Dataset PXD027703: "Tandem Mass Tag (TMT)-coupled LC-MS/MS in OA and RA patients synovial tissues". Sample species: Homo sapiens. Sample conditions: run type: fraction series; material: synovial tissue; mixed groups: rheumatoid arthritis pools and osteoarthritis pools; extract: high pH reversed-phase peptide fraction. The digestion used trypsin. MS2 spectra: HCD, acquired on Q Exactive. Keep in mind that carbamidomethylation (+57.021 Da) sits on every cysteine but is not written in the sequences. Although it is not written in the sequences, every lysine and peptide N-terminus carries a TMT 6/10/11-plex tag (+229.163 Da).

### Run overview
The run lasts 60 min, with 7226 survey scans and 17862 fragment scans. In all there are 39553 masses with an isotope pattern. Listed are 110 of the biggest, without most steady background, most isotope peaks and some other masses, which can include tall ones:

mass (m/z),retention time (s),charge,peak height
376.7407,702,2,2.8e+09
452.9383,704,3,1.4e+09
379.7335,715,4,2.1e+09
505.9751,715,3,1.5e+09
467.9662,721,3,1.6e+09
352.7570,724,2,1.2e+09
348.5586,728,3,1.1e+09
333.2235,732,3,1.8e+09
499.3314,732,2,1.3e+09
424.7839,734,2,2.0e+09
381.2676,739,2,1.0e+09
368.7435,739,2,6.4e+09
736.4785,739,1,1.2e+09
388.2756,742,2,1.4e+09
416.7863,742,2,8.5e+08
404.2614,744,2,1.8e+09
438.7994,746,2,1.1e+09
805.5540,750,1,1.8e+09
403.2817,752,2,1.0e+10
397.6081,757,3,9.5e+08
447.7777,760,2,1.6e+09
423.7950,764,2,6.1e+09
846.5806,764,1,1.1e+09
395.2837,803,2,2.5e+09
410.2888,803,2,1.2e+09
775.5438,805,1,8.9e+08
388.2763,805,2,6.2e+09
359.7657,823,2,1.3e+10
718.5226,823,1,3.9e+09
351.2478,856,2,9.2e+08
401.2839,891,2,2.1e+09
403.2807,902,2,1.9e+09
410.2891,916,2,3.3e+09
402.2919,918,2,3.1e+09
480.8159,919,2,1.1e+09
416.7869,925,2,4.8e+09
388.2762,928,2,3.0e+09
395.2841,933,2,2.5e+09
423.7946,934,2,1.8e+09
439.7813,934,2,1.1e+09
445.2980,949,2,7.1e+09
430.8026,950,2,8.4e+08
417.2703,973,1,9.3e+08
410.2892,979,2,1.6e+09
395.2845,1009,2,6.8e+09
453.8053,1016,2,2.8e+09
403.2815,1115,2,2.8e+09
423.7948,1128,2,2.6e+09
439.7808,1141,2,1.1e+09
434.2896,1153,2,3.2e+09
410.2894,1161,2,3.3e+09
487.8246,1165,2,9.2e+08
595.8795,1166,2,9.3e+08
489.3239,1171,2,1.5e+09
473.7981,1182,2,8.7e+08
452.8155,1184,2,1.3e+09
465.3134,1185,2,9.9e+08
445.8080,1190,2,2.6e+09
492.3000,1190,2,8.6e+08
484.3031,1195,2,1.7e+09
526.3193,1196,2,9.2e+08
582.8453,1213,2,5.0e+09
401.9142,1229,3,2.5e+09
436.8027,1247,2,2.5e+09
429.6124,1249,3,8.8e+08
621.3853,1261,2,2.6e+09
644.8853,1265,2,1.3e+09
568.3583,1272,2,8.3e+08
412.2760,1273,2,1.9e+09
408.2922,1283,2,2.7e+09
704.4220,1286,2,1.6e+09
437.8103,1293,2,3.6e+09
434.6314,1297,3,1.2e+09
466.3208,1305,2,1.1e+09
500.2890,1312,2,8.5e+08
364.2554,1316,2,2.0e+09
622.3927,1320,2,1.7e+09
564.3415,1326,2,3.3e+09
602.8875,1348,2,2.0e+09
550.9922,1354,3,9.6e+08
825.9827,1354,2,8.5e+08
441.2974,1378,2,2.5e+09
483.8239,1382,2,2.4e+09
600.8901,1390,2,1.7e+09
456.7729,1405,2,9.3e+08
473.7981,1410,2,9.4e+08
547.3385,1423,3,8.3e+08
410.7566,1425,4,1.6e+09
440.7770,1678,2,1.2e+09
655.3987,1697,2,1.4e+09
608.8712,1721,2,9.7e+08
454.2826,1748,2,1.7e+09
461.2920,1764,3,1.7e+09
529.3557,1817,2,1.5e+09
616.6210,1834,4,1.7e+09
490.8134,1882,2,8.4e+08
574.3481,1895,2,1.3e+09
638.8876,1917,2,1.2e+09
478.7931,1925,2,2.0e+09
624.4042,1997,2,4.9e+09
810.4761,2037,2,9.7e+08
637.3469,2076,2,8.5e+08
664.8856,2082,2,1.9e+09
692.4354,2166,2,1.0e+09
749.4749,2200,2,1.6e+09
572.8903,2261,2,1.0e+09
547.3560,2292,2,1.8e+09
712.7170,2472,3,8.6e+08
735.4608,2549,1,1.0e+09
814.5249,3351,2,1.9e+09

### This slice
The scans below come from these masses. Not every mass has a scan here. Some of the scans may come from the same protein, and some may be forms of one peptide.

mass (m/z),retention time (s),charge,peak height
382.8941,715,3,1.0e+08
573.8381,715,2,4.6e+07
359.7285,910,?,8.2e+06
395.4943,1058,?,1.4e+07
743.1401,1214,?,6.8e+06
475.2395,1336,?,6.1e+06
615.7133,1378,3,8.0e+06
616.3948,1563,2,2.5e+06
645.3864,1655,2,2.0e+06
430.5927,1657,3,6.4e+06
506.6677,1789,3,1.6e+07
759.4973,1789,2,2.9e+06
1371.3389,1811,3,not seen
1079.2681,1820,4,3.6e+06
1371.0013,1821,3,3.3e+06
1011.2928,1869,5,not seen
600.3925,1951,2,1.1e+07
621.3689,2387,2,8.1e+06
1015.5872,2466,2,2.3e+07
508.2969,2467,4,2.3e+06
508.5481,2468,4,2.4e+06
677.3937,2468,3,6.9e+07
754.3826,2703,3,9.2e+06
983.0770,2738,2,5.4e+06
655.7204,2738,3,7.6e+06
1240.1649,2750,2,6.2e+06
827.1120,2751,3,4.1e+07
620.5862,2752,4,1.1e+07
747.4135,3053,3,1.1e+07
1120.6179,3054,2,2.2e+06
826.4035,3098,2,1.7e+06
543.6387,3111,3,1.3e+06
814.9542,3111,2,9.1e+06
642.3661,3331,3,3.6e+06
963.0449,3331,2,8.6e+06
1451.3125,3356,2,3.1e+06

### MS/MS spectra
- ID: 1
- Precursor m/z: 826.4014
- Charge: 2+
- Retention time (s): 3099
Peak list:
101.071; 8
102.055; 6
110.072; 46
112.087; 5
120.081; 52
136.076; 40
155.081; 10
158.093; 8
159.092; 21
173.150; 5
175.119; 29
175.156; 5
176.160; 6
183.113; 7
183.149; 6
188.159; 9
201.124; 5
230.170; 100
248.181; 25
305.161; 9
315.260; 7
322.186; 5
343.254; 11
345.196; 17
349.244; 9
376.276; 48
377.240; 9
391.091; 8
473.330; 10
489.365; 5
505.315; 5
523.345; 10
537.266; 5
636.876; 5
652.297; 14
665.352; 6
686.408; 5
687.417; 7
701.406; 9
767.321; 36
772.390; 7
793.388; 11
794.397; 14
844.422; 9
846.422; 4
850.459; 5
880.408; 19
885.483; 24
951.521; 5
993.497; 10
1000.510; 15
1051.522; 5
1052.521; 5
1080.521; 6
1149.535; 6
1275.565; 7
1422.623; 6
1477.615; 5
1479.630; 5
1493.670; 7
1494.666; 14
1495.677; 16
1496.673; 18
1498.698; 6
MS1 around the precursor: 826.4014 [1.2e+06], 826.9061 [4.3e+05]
Matches:
1. FCDDILSSYFR: very strong, 99%
Peak annotations:
m/z 230.170: cleaved tag
m/z 120.081: F immonium
m/z 136.076: Y immonium
m/z 767.321: b4
m/z 175.119: y1
m/z 885.483: y7
m/z 880.408: b5
m/z 1000.510: y8
m/z 652.297: b3
m/z 993.497: b6
m/z 377.240: b1
m/z 349.244: a1
m/z 305.161: y2-NH3
m/z 391.091: CDD internal
m/z 158.093: y1-NH3
m/z 772.390: y6
m/z 1275.565: y10
m/z 1149.535: b8-H2O
m/z 1080.521: b7
m/z 537.266: b2
m/z 322.186: y2
m/z 112.087: R-NH3 immonium

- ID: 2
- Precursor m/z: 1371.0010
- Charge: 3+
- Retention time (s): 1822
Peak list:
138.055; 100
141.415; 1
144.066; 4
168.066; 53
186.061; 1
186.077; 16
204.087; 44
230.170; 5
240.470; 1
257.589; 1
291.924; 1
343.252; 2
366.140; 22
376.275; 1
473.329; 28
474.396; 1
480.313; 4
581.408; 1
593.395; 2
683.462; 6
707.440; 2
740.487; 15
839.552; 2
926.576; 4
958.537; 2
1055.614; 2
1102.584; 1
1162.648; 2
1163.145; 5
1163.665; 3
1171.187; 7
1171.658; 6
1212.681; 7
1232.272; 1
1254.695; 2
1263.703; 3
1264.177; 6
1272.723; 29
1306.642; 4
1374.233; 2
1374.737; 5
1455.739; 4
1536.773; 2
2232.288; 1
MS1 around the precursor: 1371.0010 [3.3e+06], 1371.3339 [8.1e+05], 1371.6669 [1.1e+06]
Matches:
1. LHINHNNLTESVGPLPK with an N-glycan of about 1769 Da, composition not settled, taking the precursor as the M+1 isotope peak: strong, 90%
Peak annotations:
m/z 138.055: HexNAc fragment oxonium
m/z 168.066: HexNAc-2H2O oxonium
m/z 204.087: HexNAc oxonium
m/z 1272.723: Y1^2
m/z 473.329: y2
m/z 366.140: HexHexNAc oxonium
m/z 186.077: HexNAc-H2O oxonium
m/z 740.487: y5
m/z 683.462: y4
m/z 230.170: cleaved tag
m/z 1374.737: Y2^2 M+1
m/z 480.313: b2
m/z 144.066: HexNAc fragment oxonium
m/z 926.576: y7
m/z 958.537: b6
m/z 839.552: y6
m/z 1374.233: Y2^2
m/z 707.440: b4
m/z 1055.614: y8
m/z 343.252: b1
m/z 593.395: b3
m/z 376.275: y1

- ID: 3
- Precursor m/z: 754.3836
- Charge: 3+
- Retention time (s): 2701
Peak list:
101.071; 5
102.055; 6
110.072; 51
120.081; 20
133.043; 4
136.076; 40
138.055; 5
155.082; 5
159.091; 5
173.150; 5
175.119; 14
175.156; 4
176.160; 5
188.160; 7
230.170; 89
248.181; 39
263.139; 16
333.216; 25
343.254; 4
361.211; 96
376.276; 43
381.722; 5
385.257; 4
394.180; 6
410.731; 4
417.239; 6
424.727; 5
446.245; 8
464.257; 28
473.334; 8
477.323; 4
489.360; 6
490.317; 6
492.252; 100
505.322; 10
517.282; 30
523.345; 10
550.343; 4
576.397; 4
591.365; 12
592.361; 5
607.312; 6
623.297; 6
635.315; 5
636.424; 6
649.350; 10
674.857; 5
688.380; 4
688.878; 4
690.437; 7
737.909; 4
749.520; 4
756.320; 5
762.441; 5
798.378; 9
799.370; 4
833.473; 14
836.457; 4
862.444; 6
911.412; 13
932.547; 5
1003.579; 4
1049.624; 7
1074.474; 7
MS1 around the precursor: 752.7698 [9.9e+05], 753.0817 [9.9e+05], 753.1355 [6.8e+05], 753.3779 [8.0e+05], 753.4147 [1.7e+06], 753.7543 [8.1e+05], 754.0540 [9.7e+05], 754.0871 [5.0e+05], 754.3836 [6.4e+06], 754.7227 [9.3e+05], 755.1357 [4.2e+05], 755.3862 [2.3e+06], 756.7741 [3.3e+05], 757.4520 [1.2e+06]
Matches:
1. MFDSSNYHGQDLLFK with an M+1 precursor: strong, 85%
2. anything else: very weak, 15%
Peak annotations:
m/z 361.211: b1
m/z 230.170: cleaved tag
m/z 110.072: H immonium
m/z 376.276: y1
m/z 136.076: Y immonium
m/z 333.216: a1
m/z 120.081: F immonium
m/z 911.412: b6
m/z 523.345: y2
m/z 1074.474: b7
m/z 1049.624: y7
m/z 623.297: b3
m/z 636.424: y3
m/z 101.071: Q immonium
m/z 756.320: b11^2
m/z 749.520: y4

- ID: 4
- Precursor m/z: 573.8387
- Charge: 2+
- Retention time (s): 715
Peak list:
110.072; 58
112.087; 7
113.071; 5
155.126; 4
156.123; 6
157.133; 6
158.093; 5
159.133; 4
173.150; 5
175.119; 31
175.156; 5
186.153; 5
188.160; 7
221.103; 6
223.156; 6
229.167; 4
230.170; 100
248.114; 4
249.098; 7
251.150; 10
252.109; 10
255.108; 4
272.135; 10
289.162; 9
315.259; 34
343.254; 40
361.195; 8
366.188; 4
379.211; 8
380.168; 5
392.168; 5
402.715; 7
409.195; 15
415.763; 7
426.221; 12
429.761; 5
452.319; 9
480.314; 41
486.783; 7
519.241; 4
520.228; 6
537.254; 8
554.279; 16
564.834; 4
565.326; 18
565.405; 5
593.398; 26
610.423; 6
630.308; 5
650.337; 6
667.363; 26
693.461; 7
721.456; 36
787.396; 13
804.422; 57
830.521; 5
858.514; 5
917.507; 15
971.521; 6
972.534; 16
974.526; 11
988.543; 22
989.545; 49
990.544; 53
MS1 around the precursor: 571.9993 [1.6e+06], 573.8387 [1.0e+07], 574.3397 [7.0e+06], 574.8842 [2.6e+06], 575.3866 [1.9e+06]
Matches:
1. IHLQHNR: very strong, 99%
Peak annotations:
m/z 230.170: cleaved tag
m/z 110.072: H immonium
m/z 804.422: y6
m/z 480.314: b2
m/z 343.254: b1
m/z 721.456: b4
m/z 315.259: a1
m/z 175.119: y1
m/z 593.398: b3
m/z 667.363: y5
m/z 565.326: p-NH3^2
m/z 554.279: y4
m/z 409.195: y3-NH3
m/z 787.396: y6-NH3
m/z 426.221: y3
m/z 252.109: HN internal
m/z 251.150: HL internal
m/z 272.135: y2-NH3
m/z 452.319: a2
m/z 289.162: y2
m/z 379.211: HLQ internal
m/z 537.254: y4-NH3
m/z 402.715: y6^2
m/z 112.087: R-NH3 immonium
m/z 693.461: a4
m/z 486.783: b6^2
m/z 650.337: y5-NH3
m/z 223.156: HL-CO internal
m/z 158.093: y1-NH3
m/z 565.405: a3
m/z 858.514: b5
m/z 429.761: b5^2
m/z 380.168: QHN internal
m/z 830.521: a5
m/z 564.834: p-H2O^2

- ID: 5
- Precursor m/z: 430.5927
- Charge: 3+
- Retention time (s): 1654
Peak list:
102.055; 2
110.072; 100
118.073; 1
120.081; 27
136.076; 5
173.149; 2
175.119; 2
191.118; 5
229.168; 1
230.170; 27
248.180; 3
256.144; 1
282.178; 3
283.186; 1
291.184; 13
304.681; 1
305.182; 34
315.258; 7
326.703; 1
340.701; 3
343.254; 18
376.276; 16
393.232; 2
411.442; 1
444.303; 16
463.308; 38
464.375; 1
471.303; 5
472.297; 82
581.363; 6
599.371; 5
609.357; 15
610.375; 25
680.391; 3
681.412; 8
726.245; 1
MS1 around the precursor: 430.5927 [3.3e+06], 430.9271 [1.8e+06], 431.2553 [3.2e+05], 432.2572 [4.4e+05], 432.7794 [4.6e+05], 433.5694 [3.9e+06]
Matches:
1. LEHAFSK: very strong, 99%
Peak annotations:
m/z 110.072: H immonium
m/z 472.297: b2
m/z 463.308: y2
m/z 305.182: b3^2
m/z 120.081: F immonium
m/z 230.170: cleaved tag
m/z 610.375: y3
m/z 343.254: b1
m/z 376.276: y1
m/z 444.303: a2
m/z 609.357: b3
m/z 681.412: y4
m/z 315.258: a1
m/z 581.363: a3
m/z 680.391: b4
m/z 340.701: b4^2
m/z 102.055: E immonium

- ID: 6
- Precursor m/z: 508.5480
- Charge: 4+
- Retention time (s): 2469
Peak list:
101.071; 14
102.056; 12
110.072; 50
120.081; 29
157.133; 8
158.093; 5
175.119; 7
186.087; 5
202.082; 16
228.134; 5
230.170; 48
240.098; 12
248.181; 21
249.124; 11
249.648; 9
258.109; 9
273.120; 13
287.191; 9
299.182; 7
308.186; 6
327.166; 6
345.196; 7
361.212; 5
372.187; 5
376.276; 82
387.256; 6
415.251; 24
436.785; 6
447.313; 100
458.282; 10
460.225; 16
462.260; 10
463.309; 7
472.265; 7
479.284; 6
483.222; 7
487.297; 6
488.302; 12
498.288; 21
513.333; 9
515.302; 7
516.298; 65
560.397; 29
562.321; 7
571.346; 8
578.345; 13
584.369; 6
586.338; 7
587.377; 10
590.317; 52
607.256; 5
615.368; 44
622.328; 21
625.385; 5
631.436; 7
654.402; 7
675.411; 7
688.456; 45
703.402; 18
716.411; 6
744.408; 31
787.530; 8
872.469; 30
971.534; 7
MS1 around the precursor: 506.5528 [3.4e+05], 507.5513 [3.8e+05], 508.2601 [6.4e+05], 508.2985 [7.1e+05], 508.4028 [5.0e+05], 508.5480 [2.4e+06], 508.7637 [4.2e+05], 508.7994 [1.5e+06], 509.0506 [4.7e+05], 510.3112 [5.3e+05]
Matches:
1. GQTVEQVSNAVGALAK with an M+1 precursor: very strong, 99%
Peak annotations:
m/z 447.313: y2
m/z 376.276: y1
m/z 516.298: b3
m/z 230.170: cleaved tag
m/z 688.456: y5
m/z 615.368: b4
m/z 744.408: b5
m/z 872.469: b6
m/z 560.397: y3
m/z 415.251: b2
m/z 498.288: b3-H2O
m/z 202.082: SN internal
m/z 101.071: Q immonium
m/z 273.120: SNA internal
m/z 488.302: a3
m/z 240.098: EQ-H2O internal
m/z 102.056: E immonium
m/z 287.191: b1
m/z 258.109: EQ internal
m/z 787.530: y6
m/z 571.346: y10-NH3^2
m/z 631.436: y4
m/z 971.534: b7
m/z 716.411: a5
m/z 387.256: a2
m/z 372.187: VSNA internal
m/z 158.093: NA-CO internal
m/z 186.087: NA internal
m/z 228.134: QV internal

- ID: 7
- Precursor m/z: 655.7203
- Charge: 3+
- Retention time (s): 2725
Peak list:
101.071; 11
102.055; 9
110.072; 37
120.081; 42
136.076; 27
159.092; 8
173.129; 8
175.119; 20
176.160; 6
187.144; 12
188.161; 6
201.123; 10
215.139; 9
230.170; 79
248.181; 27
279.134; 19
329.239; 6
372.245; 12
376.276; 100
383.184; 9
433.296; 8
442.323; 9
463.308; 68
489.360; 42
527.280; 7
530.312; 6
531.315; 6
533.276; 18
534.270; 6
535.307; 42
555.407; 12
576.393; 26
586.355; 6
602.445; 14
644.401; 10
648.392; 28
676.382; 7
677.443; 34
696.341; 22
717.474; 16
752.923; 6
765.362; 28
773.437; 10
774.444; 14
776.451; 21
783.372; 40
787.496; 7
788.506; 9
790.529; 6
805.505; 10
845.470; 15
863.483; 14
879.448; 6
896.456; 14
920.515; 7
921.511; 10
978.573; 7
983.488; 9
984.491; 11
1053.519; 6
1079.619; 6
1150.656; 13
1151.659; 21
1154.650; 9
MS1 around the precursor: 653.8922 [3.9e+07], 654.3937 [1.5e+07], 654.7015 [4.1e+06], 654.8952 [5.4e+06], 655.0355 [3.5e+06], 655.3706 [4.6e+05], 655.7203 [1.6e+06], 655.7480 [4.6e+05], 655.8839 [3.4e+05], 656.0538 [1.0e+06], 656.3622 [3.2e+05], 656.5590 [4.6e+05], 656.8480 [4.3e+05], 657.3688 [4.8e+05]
Matches:
1. AAYLQSLNSADLLK: very strong, 99%
Peak annotations:
m/z 376.276: y1
m/z 230.170: cleaved tag
m/z 489.360: y2
m/z 535.307: b3
m/z 648.392: b4
m/z 136.076: Y immonium
m/z 776.451: b5
m/z 717.474: y4
m/z 845.470: b6-H2O
m/z 863.483: b6
m/z 602.445: y3
m/z 372.245: b2
m/z 101.071: Q immonium
m/z 788.506: y5
Looks chimeric with: DSTYSLSSTLTLSK, charge 3, m/z 654.37; its peaks: y2 463.308, b3 533.276, y3 576.393, y4 677.443, b4 696.341, b5 783.372, y5 790.529, b6 896.456, b7 983.488

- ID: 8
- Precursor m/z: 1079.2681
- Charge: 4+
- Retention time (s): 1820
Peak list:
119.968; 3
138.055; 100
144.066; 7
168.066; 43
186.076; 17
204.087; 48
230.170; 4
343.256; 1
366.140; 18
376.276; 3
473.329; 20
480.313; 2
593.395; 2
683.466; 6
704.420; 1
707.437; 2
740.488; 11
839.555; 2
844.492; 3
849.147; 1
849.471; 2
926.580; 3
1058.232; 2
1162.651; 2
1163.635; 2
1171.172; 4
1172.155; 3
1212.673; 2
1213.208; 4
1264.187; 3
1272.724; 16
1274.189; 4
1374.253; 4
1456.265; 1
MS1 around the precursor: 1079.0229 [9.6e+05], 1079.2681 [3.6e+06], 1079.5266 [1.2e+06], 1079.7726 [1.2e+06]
Matches:
1. LHINHNNLTESVGPLPK with an N-glycan of about 1972 Da, composition not settled, taking the precursor as the M+1 isotope peak: strong, 90%
Peak annotations:
m/z 138.055: HexNAc fragment oxonium
m/z 204.087: HexNAc oxonium
m/z 168.066: HexNAc-2H2O oxonium
m/z 473.329: y2
m/z 366.140: HexHexNAc oxonium
m/z 186.076: HexNAc-H2O oxonium
m/z 1272.724: Y1^2
m/z 740.488: y5
m/z 144.066: HexNAc fragment oxonium
m/z 683.466: y4
m/z 1374.253: Y2^2
m/z 1171.172: Y0^2
m/z 230.170: cleaved tag
m/z 926.580: y7
m/z 844.492: b5
m/z 376.276: y1
m/z 593.395: b3
m/z 707.437: b4
m/z 480.313: b2
m/z 839.555: y6
m/z 343.256: b1

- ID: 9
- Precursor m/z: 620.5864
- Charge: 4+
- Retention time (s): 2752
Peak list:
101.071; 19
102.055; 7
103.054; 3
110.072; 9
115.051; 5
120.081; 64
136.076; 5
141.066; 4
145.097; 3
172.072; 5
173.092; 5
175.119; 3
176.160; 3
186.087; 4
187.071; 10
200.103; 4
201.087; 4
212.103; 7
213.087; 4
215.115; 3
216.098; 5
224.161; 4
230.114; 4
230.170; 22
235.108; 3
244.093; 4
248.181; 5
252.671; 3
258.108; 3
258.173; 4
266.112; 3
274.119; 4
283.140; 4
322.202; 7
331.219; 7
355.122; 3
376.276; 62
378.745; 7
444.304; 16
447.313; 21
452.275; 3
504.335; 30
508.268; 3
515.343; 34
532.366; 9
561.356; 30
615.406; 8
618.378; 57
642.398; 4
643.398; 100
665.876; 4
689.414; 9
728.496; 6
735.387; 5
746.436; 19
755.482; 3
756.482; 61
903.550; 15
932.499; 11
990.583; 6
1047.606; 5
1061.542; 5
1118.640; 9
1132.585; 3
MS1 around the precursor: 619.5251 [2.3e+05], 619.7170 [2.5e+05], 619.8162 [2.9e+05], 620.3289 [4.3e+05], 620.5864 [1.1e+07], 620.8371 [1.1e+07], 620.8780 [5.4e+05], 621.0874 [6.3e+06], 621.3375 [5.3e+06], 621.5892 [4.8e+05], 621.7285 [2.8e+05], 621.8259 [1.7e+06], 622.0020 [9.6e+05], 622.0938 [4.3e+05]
Matches:
1. TLAQLFSGAQTAEGEGAGGGAK: very strong, 99%
Peak annotations:
m/z 643.398: b4
m/z 120.081: F immonium
m/z 376.276: y1
m/z 756.482: b5
m/z 618.378: y5
m/z 515.343: b3
m/z 504.335: y3
m/z 561.356: y4
m/z 230.170: cleaved tag
m/z 447.313: y2
m/z 746.436: y7
m/z 101.071: Q immonium
m/z 444.304: b2
m/z 903.550: b6
m/z 932.499: y9
m/z 187.071: EG internal
m/z 1118.640: b9
m/z 689.414: y6
m/z 615.406: a4
m/z 102.055: E immonium
m/z 331.219: b1
m/z 212.103: QT-H2O internal
m/z 990.583: b7
m/z 172.072: GGG internal
m/z 115.051: GG internal
m/z 1047.606: b8
m/z 173.092: TA internal
m/z 1061.542: y10
m/z 216.098: SGA internal
m/z 244.093: GEG internal
m/z 200.103: AQ internal
m/z 230.114: QT internal
m/z 201.087: AE internal
m/z 224.161: y2^2
m/z 186.087: GAG internal
m/z 235.108: FS internal
m/z 252.671: y3^2
m/z 1132.585: y11
m/z 258.108: AEG internal
m/z 145.097: TA-CO internal

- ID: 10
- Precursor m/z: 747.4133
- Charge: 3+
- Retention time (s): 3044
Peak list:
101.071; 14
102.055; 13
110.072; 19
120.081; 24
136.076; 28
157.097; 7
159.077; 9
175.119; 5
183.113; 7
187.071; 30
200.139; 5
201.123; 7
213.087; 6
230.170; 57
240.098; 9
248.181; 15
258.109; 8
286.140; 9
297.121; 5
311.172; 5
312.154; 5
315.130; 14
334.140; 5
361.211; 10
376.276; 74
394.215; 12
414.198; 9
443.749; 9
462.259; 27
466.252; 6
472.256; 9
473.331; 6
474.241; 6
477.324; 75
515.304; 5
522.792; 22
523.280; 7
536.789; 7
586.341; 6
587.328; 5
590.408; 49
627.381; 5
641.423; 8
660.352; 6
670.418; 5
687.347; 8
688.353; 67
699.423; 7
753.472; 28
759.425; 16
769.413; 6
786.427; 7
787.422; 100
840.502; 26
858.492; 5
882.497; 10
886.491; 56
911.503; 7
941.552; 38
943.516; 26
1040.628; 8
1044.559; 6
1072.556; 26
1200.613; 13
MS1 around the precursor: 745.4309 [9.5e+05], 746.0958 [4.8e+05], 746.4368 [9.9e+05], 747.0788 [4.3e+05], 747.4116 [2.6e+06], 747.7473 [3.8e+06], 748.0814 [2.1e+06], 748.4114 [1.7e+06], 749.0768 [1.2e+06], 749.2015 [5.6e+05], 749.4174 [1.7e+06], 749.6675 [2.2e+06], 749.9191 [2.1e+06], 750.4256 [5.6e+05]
Matches:
1. MTPEVVGEQVTSYLTK: very strong, 99%
Peak annotations:
m/z 787.422: b5
m/z 477.324: y2
m/z 376.276: y1
m/z 688.353: b4
m/z 230.170: cleaved tag
m/z 886.491: b6
m/z 590.408: y3
m/z 941.552: y6
m/z 187.071: GE internal
m/z 136.076: Y immonium
m/z 753.472: y4
m/z 462.259: b2
m/z 1072.556: b8
m/z 943.516: b7
m/z 840.502: y5
m/z 759.425: a5
m/z 101.071: Q immonium
m/z 315.130: GEQ internal
m/z 102.055: E immonium
m/z 1200.613: b9
m/z 361.211: b1
m/z 240.098: EQ-H2O internal
m/z 286.140: VGE internal
m/z 159.077: GE-CO internal
m/z 414.198: VGEQ internal
m/z 258.109: EQ internal
m/z 1040.628: y7
m/z 201.123: VT internal
m/z 183.113: VT-H2O internal
m/z 157.097: VG internal
m/z 1044.559: a8
m/z 769.413: b5-H2O
m/z 858.492: a6
m/z 297.121: GEQ-H2O internal

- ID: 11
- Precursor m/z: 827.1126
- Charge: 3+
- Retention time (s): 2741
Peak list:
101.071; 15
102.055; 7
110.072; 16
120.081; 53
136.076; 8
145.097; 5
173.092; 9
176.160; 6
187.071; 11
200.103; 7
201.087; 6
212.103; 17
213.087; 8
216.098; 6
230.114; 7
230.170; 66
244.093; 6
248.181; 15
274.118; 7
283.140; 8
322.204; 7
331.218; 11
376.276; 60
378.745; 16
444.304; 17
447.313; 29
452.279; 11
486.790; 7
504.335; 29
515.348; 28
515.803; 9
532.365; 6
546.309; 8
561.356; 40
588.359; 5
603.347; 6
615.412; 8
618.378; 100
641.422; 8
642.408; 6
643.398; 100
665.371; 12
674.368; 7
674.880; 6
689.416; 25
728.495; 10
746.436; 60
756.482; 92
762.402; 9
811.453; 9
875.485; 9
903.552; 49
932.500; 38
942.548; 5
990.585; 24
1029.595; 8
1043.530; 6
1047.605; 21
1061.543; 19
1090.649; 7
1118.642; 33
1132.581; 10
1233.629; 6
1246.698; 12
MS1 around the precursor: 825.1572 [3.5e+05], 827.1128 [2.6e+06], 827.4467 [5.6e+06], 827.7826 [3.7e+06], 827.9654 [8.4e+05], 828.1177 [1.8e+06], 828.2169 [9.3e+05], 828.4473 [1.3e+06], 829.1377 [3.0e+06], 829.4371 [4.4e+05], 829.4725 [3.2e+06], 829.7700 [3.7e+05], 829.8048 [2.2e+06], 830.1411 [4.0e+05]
Same neutral mass as scan 9, in a different charge state and at about the same time. The peaks in common include scan 9's y3, y4, y5, y6, y7, y9, y10 and y11.
Matches:
1. TLAQLFSGAQTAEGEGAGGGAK: very strong, 99%
Peak annotations:
m/z 618.378: y5
m/z 643.398: b4
m/z 756.482: b5
m/z 230.170: cleaved tag
m/z 376.276: y1
m/z 746.436: y7
m/z 120.081: F immonium
m/z 903.552: b6
m/z 561.356: y4
m/z 932.500: y9
m/z 1118.642: b9
m/z 447.313: y2
m/z 504.335: y3
m/z 689.416: y6
m/z 990.585: b7
m/z 1047.605: b8
m/z 1061.543: y10
m/z 444.304: b2
m/z 212.103: QT-H2O internal
m/z 101.071: Q immonium
m/z 1246.698: b10
m/z 187.071: EG internal
m/z 331.218: b1
m/z 1132.581: y11
m/z 875.485: y8
m/z 173.092: TA internal
m/z 1029.595: b8-H2O
m/z 230.114: QT internal
m/z 1090.649: a9
m/z 200.103: AQ internal
m/z 102.055: E immonium
m/z 201.087: AE internal
m/z 1233.629: y12
m/z 1043.530: y10-H2O
m/z 244.093: GEG internal
m/z 216.098: SGA internal
m/z 145.097: TA-CO internal

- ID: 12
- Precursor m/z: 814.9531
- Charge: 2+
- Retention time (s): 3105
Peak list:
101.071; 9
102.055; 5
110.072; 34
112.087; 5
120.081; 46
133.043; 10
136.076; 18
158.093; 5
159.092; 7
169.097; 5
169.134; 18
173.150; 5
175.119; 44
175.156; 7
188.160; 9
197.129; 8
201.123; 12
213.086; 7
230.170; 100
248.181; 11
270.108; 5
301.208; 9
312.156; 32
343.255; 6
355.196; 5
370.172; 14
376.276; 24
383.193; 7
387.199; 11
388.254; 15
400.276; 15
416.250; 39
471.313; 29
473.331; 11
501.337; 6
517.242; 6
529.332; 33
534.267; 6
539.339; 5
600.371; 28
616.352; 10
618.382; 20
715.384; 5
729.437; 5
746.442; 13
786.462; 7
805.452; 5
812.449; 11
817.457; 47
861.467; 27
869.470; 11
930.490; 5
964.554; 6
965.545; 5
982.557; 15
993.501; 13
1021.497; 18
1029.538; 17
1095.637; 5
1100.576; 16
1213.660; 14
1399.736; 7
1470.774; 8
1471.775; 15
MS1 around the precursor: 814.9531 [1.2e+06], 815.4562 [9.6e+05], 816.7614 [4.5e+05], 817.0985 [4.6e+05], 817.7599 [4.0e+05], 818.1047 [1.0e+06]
Matches:
1. WLAPDGLIFPDR: very strong, 99%
Peak annotations:
m/z 230.170: cleaved tag
m/z 817.457: y7
m/z 120.081: F immonium
m/z 175.119: y1
m/z 416.250: b1
m/z 529.332: b2
m/z 600.371: b3
m/z 1029.538: y9
m/z 1100.576: y10
m/z 982.557: b7
m/z 388.254: a1
m/z 1213.660: y11
m/z 370.172: y3-NH3
m/z 387.199: y3
m/z 812.449: b5
m/z 869.470: b6
m/z 213.086: PD internal
m/z 159.092: W immonium
m/z 383.193: PDGL internal
m/z 501.337: a2
m/z 964.554: b7-H2O
m/z 534.267: y4
m/z 517.242: y4-NH3
m/z 112.087: R-NH3 immonium
m/z 1095.637: b8
m/z 270.108: PDG internal
m/z 169.097: AP internal
m/z 158.093: y1-NH3

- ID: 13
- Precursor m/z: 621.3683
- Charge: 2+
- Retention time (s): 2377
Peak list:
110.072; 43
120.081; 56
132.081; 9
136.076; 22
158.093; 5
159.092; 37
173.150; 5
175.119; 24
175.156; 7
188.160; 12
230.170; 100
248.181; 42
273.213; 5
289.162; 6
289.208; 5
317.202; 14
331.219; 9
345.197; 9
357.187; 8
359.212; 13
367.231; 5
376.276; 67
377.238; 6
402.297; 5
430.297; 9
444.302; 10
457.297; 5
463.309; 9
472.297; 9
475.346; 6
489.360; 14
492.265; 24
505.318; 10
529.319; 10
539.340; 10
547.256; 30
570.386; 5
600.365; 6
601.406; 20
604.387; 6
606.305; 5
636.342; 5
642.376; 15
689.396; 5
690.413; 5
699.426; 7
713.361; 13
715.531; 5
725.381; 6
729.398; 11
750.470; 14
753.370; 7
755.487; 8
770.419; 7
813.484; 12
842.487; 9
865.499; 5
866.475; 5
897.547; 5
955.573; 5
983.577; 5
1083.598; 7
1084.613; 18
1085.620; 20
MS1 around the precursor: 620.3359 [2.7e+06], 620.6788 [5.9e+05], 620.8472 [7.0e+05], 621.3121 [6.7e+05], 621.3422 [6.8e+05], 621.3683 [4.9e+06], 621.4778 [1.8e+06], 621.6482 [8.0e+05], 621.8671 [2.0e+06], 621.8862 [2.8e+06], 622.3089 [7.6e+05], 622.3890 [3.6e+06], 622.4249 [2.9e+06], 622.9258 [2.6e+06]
Matches:
1. DGFGFIK: very weak, 20%
2. DFGGFIK: very weak, 10%
3. anything else: moderate, 70%
The peaks leave doubt about the order of one residue pair.
Peak annotations, assuming the first:
m/z 230.170: cleaved tag
m/z 376.276: y1
m/z 120.081: F immonium
m/z 317.202: a1
m/z 489.360: y2
m/z 345.197: b1
m/z 753.370: b5
m/z 725.381: a5
m/z 606.305: b4
m/z 866.475: b6
m/z 897.547: y6

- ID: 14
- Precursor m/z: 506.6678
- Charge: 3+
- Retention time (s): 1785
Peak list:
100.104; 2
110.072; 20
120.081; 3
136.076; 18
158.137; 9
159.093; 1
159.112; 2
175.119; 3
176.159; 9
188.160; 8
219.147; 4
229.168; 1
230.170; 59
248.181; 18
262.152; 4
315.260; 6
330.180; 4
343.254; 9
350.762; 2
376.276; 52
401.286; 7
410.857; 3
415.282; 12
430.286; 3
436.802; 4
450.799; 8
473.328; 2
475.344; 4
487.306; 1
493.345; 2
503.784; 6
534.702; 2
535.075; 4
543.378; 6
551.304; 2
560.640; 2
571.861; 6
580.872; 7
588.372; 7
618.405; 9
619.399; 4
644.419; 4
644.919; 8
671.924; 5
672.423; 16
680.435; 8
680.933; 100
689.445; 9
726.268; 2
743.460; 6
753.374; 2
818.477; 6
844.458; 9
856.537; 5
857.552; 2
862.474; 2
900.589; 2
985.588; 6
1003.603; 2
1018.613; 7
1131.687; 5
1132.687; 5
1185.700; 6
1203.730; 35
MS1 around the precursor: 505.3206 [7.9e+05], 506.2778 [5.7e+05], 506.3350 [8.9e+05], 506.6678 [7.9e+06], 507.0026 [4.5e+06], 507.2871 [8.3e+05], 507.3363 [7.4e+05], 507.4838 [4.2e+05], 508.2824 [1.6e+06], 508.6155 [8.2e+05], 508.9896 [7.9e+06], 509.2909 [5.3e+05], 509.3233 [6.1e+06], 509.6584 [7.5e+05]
Matches:
1. LKEALEK: strong, 95%
Peak annotations:
m/z 230.170: cleaved tag
m/z 376.276: y1
m/z 672.423: y4-NH3
m/z 415.282: b3^2
m/z 689.445: y4
m/z 343.254: b1
m/z 618.405: y3
m/z 450.799: b4^2
m/z 588.372: y6^2
m/z 818.477: y5
m/z 315.260: a1
m/z 571.861: b6^2
m/z 350.762: b2^2
m/z 900.589: b4
m/z 487.306: y2-H2O

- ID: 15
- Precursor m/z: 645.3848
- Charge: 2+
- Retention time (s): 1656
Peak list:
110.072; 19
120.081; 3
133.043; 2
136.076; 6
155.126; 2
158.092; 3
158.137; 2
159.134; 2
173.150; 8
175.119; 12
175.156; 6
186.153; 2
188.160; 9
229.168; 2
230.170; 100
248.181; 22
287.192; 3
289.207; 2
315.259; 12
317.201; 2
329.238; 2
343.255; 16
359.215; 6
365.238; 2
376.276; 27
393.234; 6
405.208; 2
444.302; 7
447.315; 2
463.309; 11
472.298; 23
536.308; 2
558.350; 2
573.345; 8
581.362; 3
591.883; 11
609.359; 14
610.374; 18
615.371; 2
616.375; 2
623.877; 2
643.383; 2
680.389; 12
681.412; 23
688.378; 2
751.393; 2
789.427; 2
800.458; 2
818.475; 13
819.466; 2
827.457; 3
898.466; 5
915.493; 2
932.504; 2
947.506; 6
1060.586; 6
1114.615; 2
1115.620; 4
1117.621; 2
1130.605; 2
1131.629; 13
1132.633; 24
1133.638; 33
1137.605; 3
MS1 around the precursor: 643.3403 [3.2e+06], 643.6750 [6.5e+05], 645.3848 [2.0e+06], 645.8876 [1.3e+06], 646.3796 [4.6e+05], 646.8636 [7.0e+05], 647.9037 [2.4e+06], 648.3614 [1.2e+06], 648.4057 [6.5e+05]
The same neutral mass as scan 5, at another charge and at about the same time. The peaks in common include scan 5's b1, b2, b3, b4, y1, y2, y3 and y4.
Matches:
1. LEHAFSK: very strong, 99%
Peak annotations:
m/z 230.170: cleaved tag
m/z 376.276: y1
m/z 681.412: y4
m/z 472.298: b2
m/z 110.072: H immonium
m/z 610.374: y3
m/z 343.255: b1
m/z 609.359: b3
m/z 818.475: y5
m/z 315.259: a1
m/z 680.389: b4
m/z 463.309: y2
m/z 444.302: a2
m/z 947.506: y6
m/z 120.081: F immonium
m/z 827.457: b5
m/z 581.362: a3
m/z 800.458: y5-H2O

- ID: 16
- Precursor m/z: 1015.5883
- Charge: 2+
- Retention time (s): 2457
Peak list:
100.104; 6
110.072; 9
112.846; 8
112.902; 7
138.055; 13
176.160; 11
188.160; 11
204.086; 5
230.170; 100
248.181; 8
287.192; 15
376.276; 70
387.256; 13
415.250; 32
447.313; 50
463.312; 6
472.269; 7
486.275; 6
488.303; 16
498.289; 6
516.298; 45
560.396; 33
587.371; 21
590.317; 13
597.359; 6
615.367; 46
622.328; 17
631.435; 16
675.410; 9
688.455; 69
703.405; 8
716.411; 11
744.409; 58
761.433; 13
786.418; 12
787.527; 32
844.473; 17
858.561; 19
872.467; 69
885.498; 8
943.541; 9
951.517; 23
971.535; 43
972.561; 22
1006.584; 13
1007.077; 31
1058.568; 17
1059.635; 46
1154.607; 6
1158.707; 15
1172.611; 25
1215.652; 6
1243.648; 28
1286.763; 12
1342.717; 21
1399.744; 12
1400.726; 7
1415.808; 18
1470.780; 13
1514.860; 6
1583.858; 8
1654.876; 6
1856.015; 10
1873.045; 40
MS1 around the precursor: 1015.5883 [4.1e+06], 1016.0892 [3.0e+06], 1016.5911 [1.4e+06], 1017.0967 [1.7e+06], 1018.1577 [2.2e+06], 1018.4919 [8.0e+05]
Matches:
1. GQTVEQVSNAVGALAK: very strong, 99%
Peak annotations:
m/z 230.170: cleaved tag
m/z 376.276: y1
m/z 872.467: b6
m/z 688.455: y5
m/z 744.409: b5
m/z 447.313: y2
m/z 1059.635: y9
m/z 615.367: b4
m/z 516.298: b3
m/z 971.535: b7
m/z 560.396: y3
m/z 787.527: y6
m/z 415.250: b2
m/z 1007.077: p-NH3^2
m/z 1243.648: b10
m/z 1172.611: b9
m/z 587.371: a4
m/z 1342.717: b11
m/z 858.561: y7
m/z 1415.808: y12
m/z 1058.568: b8
m/z 844.473: a6
m/z 631.435: y4
m/z 488.303: a3
m/z 1158.707: y10
m/z 287.192: b1
m/z 1006.584: p-H2O^2
m/z 1470.780: b13
m/z 387.256: a2
m/z 1286.763: y11
m/z 1399.744: b12
m/z 716.411: a5
m/z 943.541: a7
m/z 1583.858: b14
m/z 1215.652: a10
m/z 498.289: b3-H2O
m/z 1154.607: b9-H2O
m/z 597.359: b4-H2O

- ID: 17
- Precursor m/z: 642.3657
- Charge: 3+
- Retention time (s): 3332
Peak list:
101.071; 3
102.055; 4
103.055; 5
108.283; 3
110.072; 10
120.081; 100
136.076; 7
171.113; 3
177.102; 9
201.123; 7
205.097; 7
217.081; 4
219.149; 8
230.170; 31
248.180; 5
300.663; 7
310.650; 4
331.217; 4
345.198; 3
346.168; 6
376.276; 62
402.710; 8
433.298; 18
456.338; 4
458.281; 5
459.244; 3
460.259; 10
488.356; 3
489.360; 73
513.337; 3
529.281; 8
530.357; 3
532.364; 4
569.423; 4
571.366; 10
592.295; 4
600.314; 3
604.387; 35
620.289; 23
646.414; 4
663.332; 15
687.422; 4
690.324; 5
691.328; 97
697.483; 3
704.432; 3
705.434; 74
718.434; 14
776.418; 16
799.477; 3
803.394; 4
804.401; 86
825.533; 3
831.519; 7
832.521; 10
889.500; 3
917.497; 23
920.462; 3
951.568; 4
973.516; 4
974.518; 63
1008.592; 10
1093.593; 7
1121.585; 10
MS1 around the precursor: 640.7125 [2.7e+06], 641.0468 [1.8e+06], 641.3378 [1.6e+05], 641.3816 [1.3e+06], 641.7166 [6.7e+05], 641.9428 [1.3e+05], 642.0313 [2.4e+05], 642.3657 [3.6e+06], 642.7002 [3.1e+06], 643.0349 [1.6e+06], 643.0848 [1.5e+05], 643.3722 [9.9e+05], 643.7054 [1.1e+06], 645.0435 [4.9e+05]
Matches:
1. TECALLGFVTDLK: very strong, 99%
Peak annotations:
m/z 120.081: F immonium
m/z 691.328: b4
m/z 705.434: y4
m/z 489.360: y2
m/z 974.518: b7
m/z 376.276: y1
m/z 604.387: y3
m/z 230.170: cleaved tag
m/z 917.497: b6
m/z 620.289: b3
m/z 663.332: a4
m/z 1121.585: b8
m/z 460.259: b2
m/z 1008.592: y7
m/z 177.102: GF-CO internal
m/z 201.123: VT internal
m/z 1093.593: a8
m/z 205.097: GF internal
m/z 331.217: b1
m/z 687.422: y4-H2O
m/z 951.568: y6
m/z 592.295: a3
m/z 217.081: TD internal
m/z 102.055: E immonium
m/z 171.113: LG internal
m/z 889.500: a6

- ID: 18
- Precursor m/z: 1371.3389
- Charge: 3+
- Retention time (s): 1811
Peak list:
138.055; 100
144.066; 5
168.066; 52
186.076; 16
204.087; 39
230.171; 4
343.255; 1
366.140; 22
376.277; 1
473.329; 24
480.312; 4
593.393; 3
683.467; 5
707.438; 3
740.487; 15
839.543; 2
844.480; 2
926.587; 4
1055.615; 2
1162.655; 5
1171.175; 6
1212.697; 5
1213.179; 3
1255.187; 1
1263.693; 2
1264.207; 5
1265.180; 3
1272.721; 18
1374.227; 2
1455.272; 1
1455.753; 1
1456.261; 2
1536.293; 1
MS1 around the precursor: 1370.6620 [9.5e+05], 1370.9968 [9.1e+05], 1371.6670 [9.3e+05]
Matches:
1. LHINHNNLTESVGPLPK with an N-glycan of about 1769 Da, composition not settled, taking the precursor as the M+2 isotope peak: strong, 90%
Peak annotations:
m/z 138.055: HexNAc fragment oxonium
m/z 168.066: HexNAc-2H2O oxonium
m/z 204.087: HexNAc oxonium
m/z 473.329: y2
m/z 366.140: HexHexNAc oxonium
m/z 1272.721: Y1^2
m/z 186.076: HexNAc-H2O oxonium
m/z 740.487: y5
m/z 1171.175: Y0^2
m/z 683.467: y4
m/z 144.066: HexNAc fragment oxonium
m/z 230.171: cleaved tag
m/z 926.587: y7
m/z 480.312: b2
m/z 593.393: b3
m/z 707.438: b4
m/z 839.543: y6
m/z 1055.615: y8
m/z 1536.293: Y4^2
m/z 376.277: y1
m/z 1455.272: Y3^2
m/z 343.255: b1

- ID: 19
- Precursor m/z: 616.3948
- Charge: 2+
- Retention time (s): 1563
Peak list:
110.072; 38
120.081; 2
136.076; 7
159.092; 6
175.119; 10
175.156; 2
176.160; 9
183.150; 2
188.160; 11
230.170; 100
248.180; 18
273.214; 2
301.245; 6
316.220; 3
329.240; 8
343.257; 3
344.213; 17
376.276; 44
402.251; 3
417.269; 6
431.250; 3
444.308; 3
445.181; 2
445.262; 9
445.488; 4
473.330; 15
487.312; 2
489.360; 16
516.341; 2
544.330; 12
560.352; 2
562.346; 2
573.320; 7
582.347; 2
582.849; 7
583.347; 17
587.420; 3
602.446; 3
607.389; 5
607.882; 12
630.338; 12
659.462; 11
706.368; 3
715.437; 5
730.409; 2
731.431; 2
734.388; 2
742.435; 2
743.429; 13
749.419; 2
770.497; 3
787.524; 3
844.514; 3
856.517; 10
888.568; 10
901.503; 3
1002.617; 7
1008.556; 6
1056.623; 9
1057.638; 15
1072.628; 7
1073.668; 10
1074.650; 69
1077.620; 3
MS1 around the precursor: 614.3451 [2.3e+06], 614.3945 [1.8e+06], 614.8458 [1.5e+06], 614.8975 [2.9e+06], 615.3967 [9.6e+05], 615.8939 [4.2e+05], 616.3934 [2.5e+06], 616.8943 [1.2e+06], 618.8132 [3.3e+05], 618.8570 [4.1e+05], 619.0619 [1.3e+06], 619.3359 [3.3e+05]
Matches:
1. NTQGILK: very strong, 99%
Peak annotations:
m/z 230.170: cleaved tag
m/z 376.276: y1
m/z 344.213: b1
m/z 489.360: y2
m/z 743.429: b5
m/z 607.882: p-NH3^2
m/z 630.338: b4
m/z 659.462: y4
m/z 856.517: b6
m/z 888.568: y6
m/z 445.262: b2
m/z 573.320: b3
m/z 417.269: a2
m/z 607.389: p-H2O^2
m/z 787.524: y5
m/z 770.497: y5-NH3
m/z 602.446: y3
m/z 316.220: a1

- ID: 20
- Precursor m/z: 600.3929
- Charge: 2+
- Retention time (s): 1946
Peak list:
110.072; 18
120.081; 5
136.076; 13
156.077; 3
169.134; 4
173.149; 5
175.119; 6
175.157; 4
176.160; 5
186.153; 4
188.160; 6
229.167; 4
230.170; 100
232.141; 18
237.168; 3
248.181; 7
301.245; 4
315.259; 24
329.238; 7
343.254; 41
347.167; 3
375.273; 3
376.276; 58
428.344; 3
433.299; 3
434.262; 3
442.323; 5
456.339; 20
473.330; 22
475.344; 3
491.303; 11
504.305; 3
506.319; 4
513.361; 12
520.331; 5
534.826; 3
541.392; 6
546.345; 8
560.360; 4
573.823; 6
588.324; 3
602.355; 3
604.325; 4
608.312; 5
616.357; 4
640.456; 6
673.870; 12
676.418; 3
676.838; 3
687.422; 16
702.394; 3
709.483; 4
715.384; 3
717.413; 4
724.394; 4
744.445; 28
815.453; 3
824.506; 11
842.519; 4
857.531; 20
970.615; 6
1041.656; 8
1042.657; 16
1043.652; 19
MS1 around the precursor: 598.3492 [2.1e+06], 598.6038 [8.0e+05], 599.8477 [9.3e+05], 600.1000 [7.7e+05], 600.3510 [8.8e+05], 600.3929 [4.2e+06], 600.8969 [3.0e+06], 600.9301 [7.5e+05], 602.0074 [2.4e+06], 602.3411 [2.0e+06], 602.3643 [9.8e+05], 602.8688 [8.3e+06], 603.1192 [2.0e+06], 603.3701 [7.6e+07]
Matches:
1. LLGPVDK: strong, 95%
Peak annotations:
m/z 230.170: cleaved tag
m/z 376.276: y1
m/z 343.254: b1
m/z 744.445: y5
m/z 315.259: a1
m/z 857.531: y6
m/z 456.339: b2
m/z 687.422: y4
m/z 513.361: b3
m/z 491.303: y2
m/z 824.506: b6
m/z 709.483: b5
m/z 428.344: a2

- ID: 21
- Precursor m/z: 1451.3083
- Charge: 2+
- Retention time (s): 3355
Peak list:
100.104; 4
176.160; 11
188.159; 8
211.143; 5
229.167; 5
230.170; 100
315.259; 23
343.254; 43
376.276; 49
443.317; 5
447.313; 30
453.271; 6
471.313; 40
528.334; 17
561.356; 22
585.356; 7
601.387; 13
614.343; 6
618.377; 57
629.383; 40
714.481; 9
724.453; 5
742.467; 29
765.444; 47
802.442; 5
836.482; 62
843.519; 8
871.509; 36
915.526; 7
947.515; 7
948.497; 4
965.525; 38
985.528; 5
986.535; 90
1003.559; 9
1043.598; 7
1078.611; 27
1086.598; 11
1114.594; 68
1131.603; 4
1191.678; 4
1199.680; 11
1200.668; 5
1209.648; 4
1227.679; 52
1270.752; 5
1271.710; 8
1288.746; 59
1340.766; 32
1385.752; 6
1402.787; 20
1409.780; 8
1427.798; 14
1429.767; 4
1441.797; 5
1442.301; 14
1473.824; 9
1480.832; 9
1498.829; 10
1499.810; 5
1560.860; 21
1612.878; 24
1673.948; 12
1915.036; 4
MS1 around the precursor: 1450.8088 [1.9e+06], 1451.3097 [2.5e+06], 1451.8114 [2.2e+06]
Matches:
1. IQGTLEDQIISANPLLEAFGNAK with an M+1 precursor: very strong, 99%
Peak annotations:
m/z 230.170: cleaved tag
m/z 986.535: b7
m/z 1114.594: b8
m/z 836.482: y6
m/z 1288.746: y10
m/z 618.377: y4
m/z 1227.679: b9
m/z 376.276: y1
m/z 765.444: y5
m/z 343.254: b1
m/z 629.383: b4
m/z 471.313: b2
m/z 965.525: y7
m/z 871.509: b6
m/z 1340.766: b10
m/z 447.313: y2
m/z 742.467: b5
m/z 1078.611: y8
m/z 1612.878: b13
m/z 315.259: a1
m/z 561.356: y3
m/z 1560.860: y13
m/z 1402.787: y11
m/z 528.334: b3
m/z 1427.798: b11
m/z 1442.301: p-NH3^2
m/z 601.387: a4
m/z 1673.948: y14
m/z 1086.598: a8
m/z 1199.680: a9
m/z 1498.829: b12
m/z 1480.832: b12-H2O
m/z 1473.824: y12
m/z 1409.780: b11-H2O
m/z 843.519: a6
m/z 1271.710: y10-NH3
m/z 947.515: y7-H2O
m/z 1385.752: y11-NH3
m/z 453.271: PLLE internal
m/z 211.143: PL internal
m/z 1441.797: p-H2O^2
m/z 443.317: a2
m/z 724.453: b5-H2O
m/z 948.497: y7-NH3

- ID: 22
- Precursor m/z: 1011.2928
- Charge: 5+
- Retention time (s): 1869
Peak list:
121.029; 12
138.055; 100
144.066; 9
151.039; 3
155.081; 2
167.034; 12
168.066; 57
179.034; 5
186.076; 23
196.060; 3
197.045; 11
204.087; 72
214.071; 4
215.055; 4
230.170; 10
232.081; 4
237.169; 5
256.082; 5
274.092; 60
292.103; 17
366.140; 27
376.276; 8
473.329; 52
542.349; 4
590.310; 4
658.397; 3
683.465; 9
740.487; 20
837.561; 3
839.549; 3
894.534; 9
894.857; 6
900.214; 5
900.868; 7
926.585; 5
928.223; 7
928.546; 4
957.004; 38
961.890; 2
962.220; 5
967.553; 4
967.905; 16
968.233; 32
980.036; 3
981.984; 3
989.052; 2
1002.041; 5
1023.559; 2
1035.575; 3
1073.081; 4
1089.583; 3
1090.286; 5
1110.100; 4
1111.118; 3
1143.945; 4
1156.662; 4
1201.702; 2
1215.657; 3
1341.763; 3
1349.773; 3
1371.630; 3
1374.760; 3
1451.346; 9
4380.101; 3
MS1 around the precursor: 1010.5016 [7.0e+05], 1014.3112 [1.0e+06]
Matches:
1. KLHINHNNLTESVGPLPK, glycosylated (about 2353 Da of glycan, composition uncertain), taking the precursor as the M+1 isotope peak: strong, 90%
Peak annotations:
m/z 138.055: HexNAc fragment oxonium
m/z 204.087: HexNAc oxonium
m/z 168.066: HexNAc-2H2O oxonium
m/z 473.329: y2
m/z 968.233: Y1^3 M+1
m/z 366.140: HexHexNAc oxonium
m/z 186.076: HexNAc-H2O oxonium
m/z 740.487: y5
m/z 967.905: Y1^3
m/z 230.170: cleaved tag
m/z 683.465: y4
m/z 1451.346: Y1^2
m/z 144.066: HexNAc fragment oxonium
m/z 376.276: y1
m/z 926.585: y7
m/z 237.169: y2^2
m/z 900.214: Y0^3
m/z 1156.662: y9
m/z 658.397: b7^2
m/z 1035.575: Y2^3
m/z 837.561: b3
m/z 839.549: y6
m/z 155.081: GP internal

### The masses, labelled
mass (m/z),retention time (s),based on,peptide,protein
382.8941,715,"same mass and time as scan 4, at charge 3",IHLQHNR,LUM
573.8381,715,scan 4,IHLQHNR,LUM
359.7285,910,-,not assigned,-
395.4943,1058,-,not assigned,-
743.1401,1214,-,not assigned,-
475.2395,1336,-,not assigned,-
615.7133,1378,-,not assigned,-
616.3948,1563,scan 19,NTQGILK,MYH2 (or a close relative)
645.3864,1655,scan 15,LEHAFSK,UTRN
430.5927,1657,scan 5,LEHAFSK,UTRN
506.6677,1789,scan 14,LKEALEK,MYH7 (or a close relative)
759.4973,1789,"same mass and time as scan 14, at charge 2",LKEALEK,MYH7 (or a close relative)
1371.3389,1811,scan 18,"LHINHNNLTESVGPLPK, glycosylated (about 1769 Da of glycan, composition uncertain), taking the precursor as the M+2 isotope peak",LUM
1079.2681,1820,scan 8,"LHINHNNLTESVGPLPK, glycosylated (about 1972 Da of glycan, composition uncertain), taking the precursor as the M+1 isotope peak",LUM
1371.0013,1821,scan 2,"LHINHNNLTESVGPLPK, glycosylated (about 1769 Da of glycan, composition uncertain), taking the precursor as the M+1 isotope peak",LUM
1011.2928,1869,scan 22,"KLHINHNNLTESVGPLPK with an N-glycan of about 2353 Da, composition not settled, taking the precursor as the M+1 isotope peak",LUM
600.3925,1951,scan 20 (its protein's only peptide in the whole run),LLGPVDK,VSIR (rests on one peptide)
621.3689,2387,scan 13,DGFGFIK (only a guess),"CSDE1, if the peptide is right"
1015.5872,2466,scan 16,GQTVEQVSNAVGALAK,MYH2
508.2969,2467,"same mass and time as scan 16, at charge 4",GQTVEQVSNAVGALAK,MYH2
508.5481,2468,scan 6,GQTVEQVSNAVGALAK with an M+1 precursor,MYH2
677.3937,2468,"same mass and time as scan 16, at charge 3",GQTVEQVSNAVGALAK,MYH2
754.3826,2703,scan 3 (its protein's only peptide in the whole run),MFDSSNYHGQDLLFK with an M+1 precursor,MELTF (rests on one peptide)
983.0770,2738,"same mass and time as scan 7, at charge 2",AAYLQSLNSADLLK,MYH2 (or a close relative)
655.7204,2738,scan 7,AAYLQSLNSADLLK,MYH2 (or a close relative)
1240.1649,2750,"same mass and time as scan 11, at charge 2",TLAQLFSGAQTAEGEGAGGGAK,MYH2
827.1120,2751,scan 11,TLAQLFSGAQTAEGEGAGGGAK,MYH2
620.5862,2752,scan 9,TLAQLFSGAQTAEGEGAGGGAK,MYH2
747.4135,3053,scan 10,MTPEVVGEQVTSYLTK,CNDP2
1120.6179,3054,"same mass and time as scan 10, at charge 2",MTPEVVGEQVTSYLTK,CNDP2
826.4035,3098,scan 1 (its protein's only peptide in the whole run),FCDDILSSYFR,MTX3 (rests on one peptide)
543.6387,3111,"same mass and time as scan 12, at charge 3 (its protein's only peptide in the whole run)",WLAPDGLIFPDR,PRMT1 (rests on one peptide)
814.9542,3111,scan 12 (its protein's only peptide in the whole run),WLAPDGLIFPDR,PRMT1 (rests on one peptide)
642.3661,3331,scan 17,TECALLGFVTDLK,ATP2B4
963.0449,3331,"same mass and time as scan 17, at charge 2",TECALLGFVTDLK,ATP2B4
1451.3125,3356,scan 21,IQGTLEDQIISANPLLEAFGNAK with an M+1 precursor,MYH2

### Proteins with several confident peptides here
- Scans 2, 4, 8, 18 and 22: 3 peptides of Lumican (LUM, P51884). These scans cover residues 120-137 and 164-170 of its 338 residues.
- Scans 6, 7, 9, 11, 16, 19 and 21: 5 peptides of Myosin-2 (MYH2, Q9UKX2). These scans cover residues 215-237, 387-400, 417-432, 619-640 and 1651-1657 of its 1941 residues. 2 of the peptides could also come from a close relative.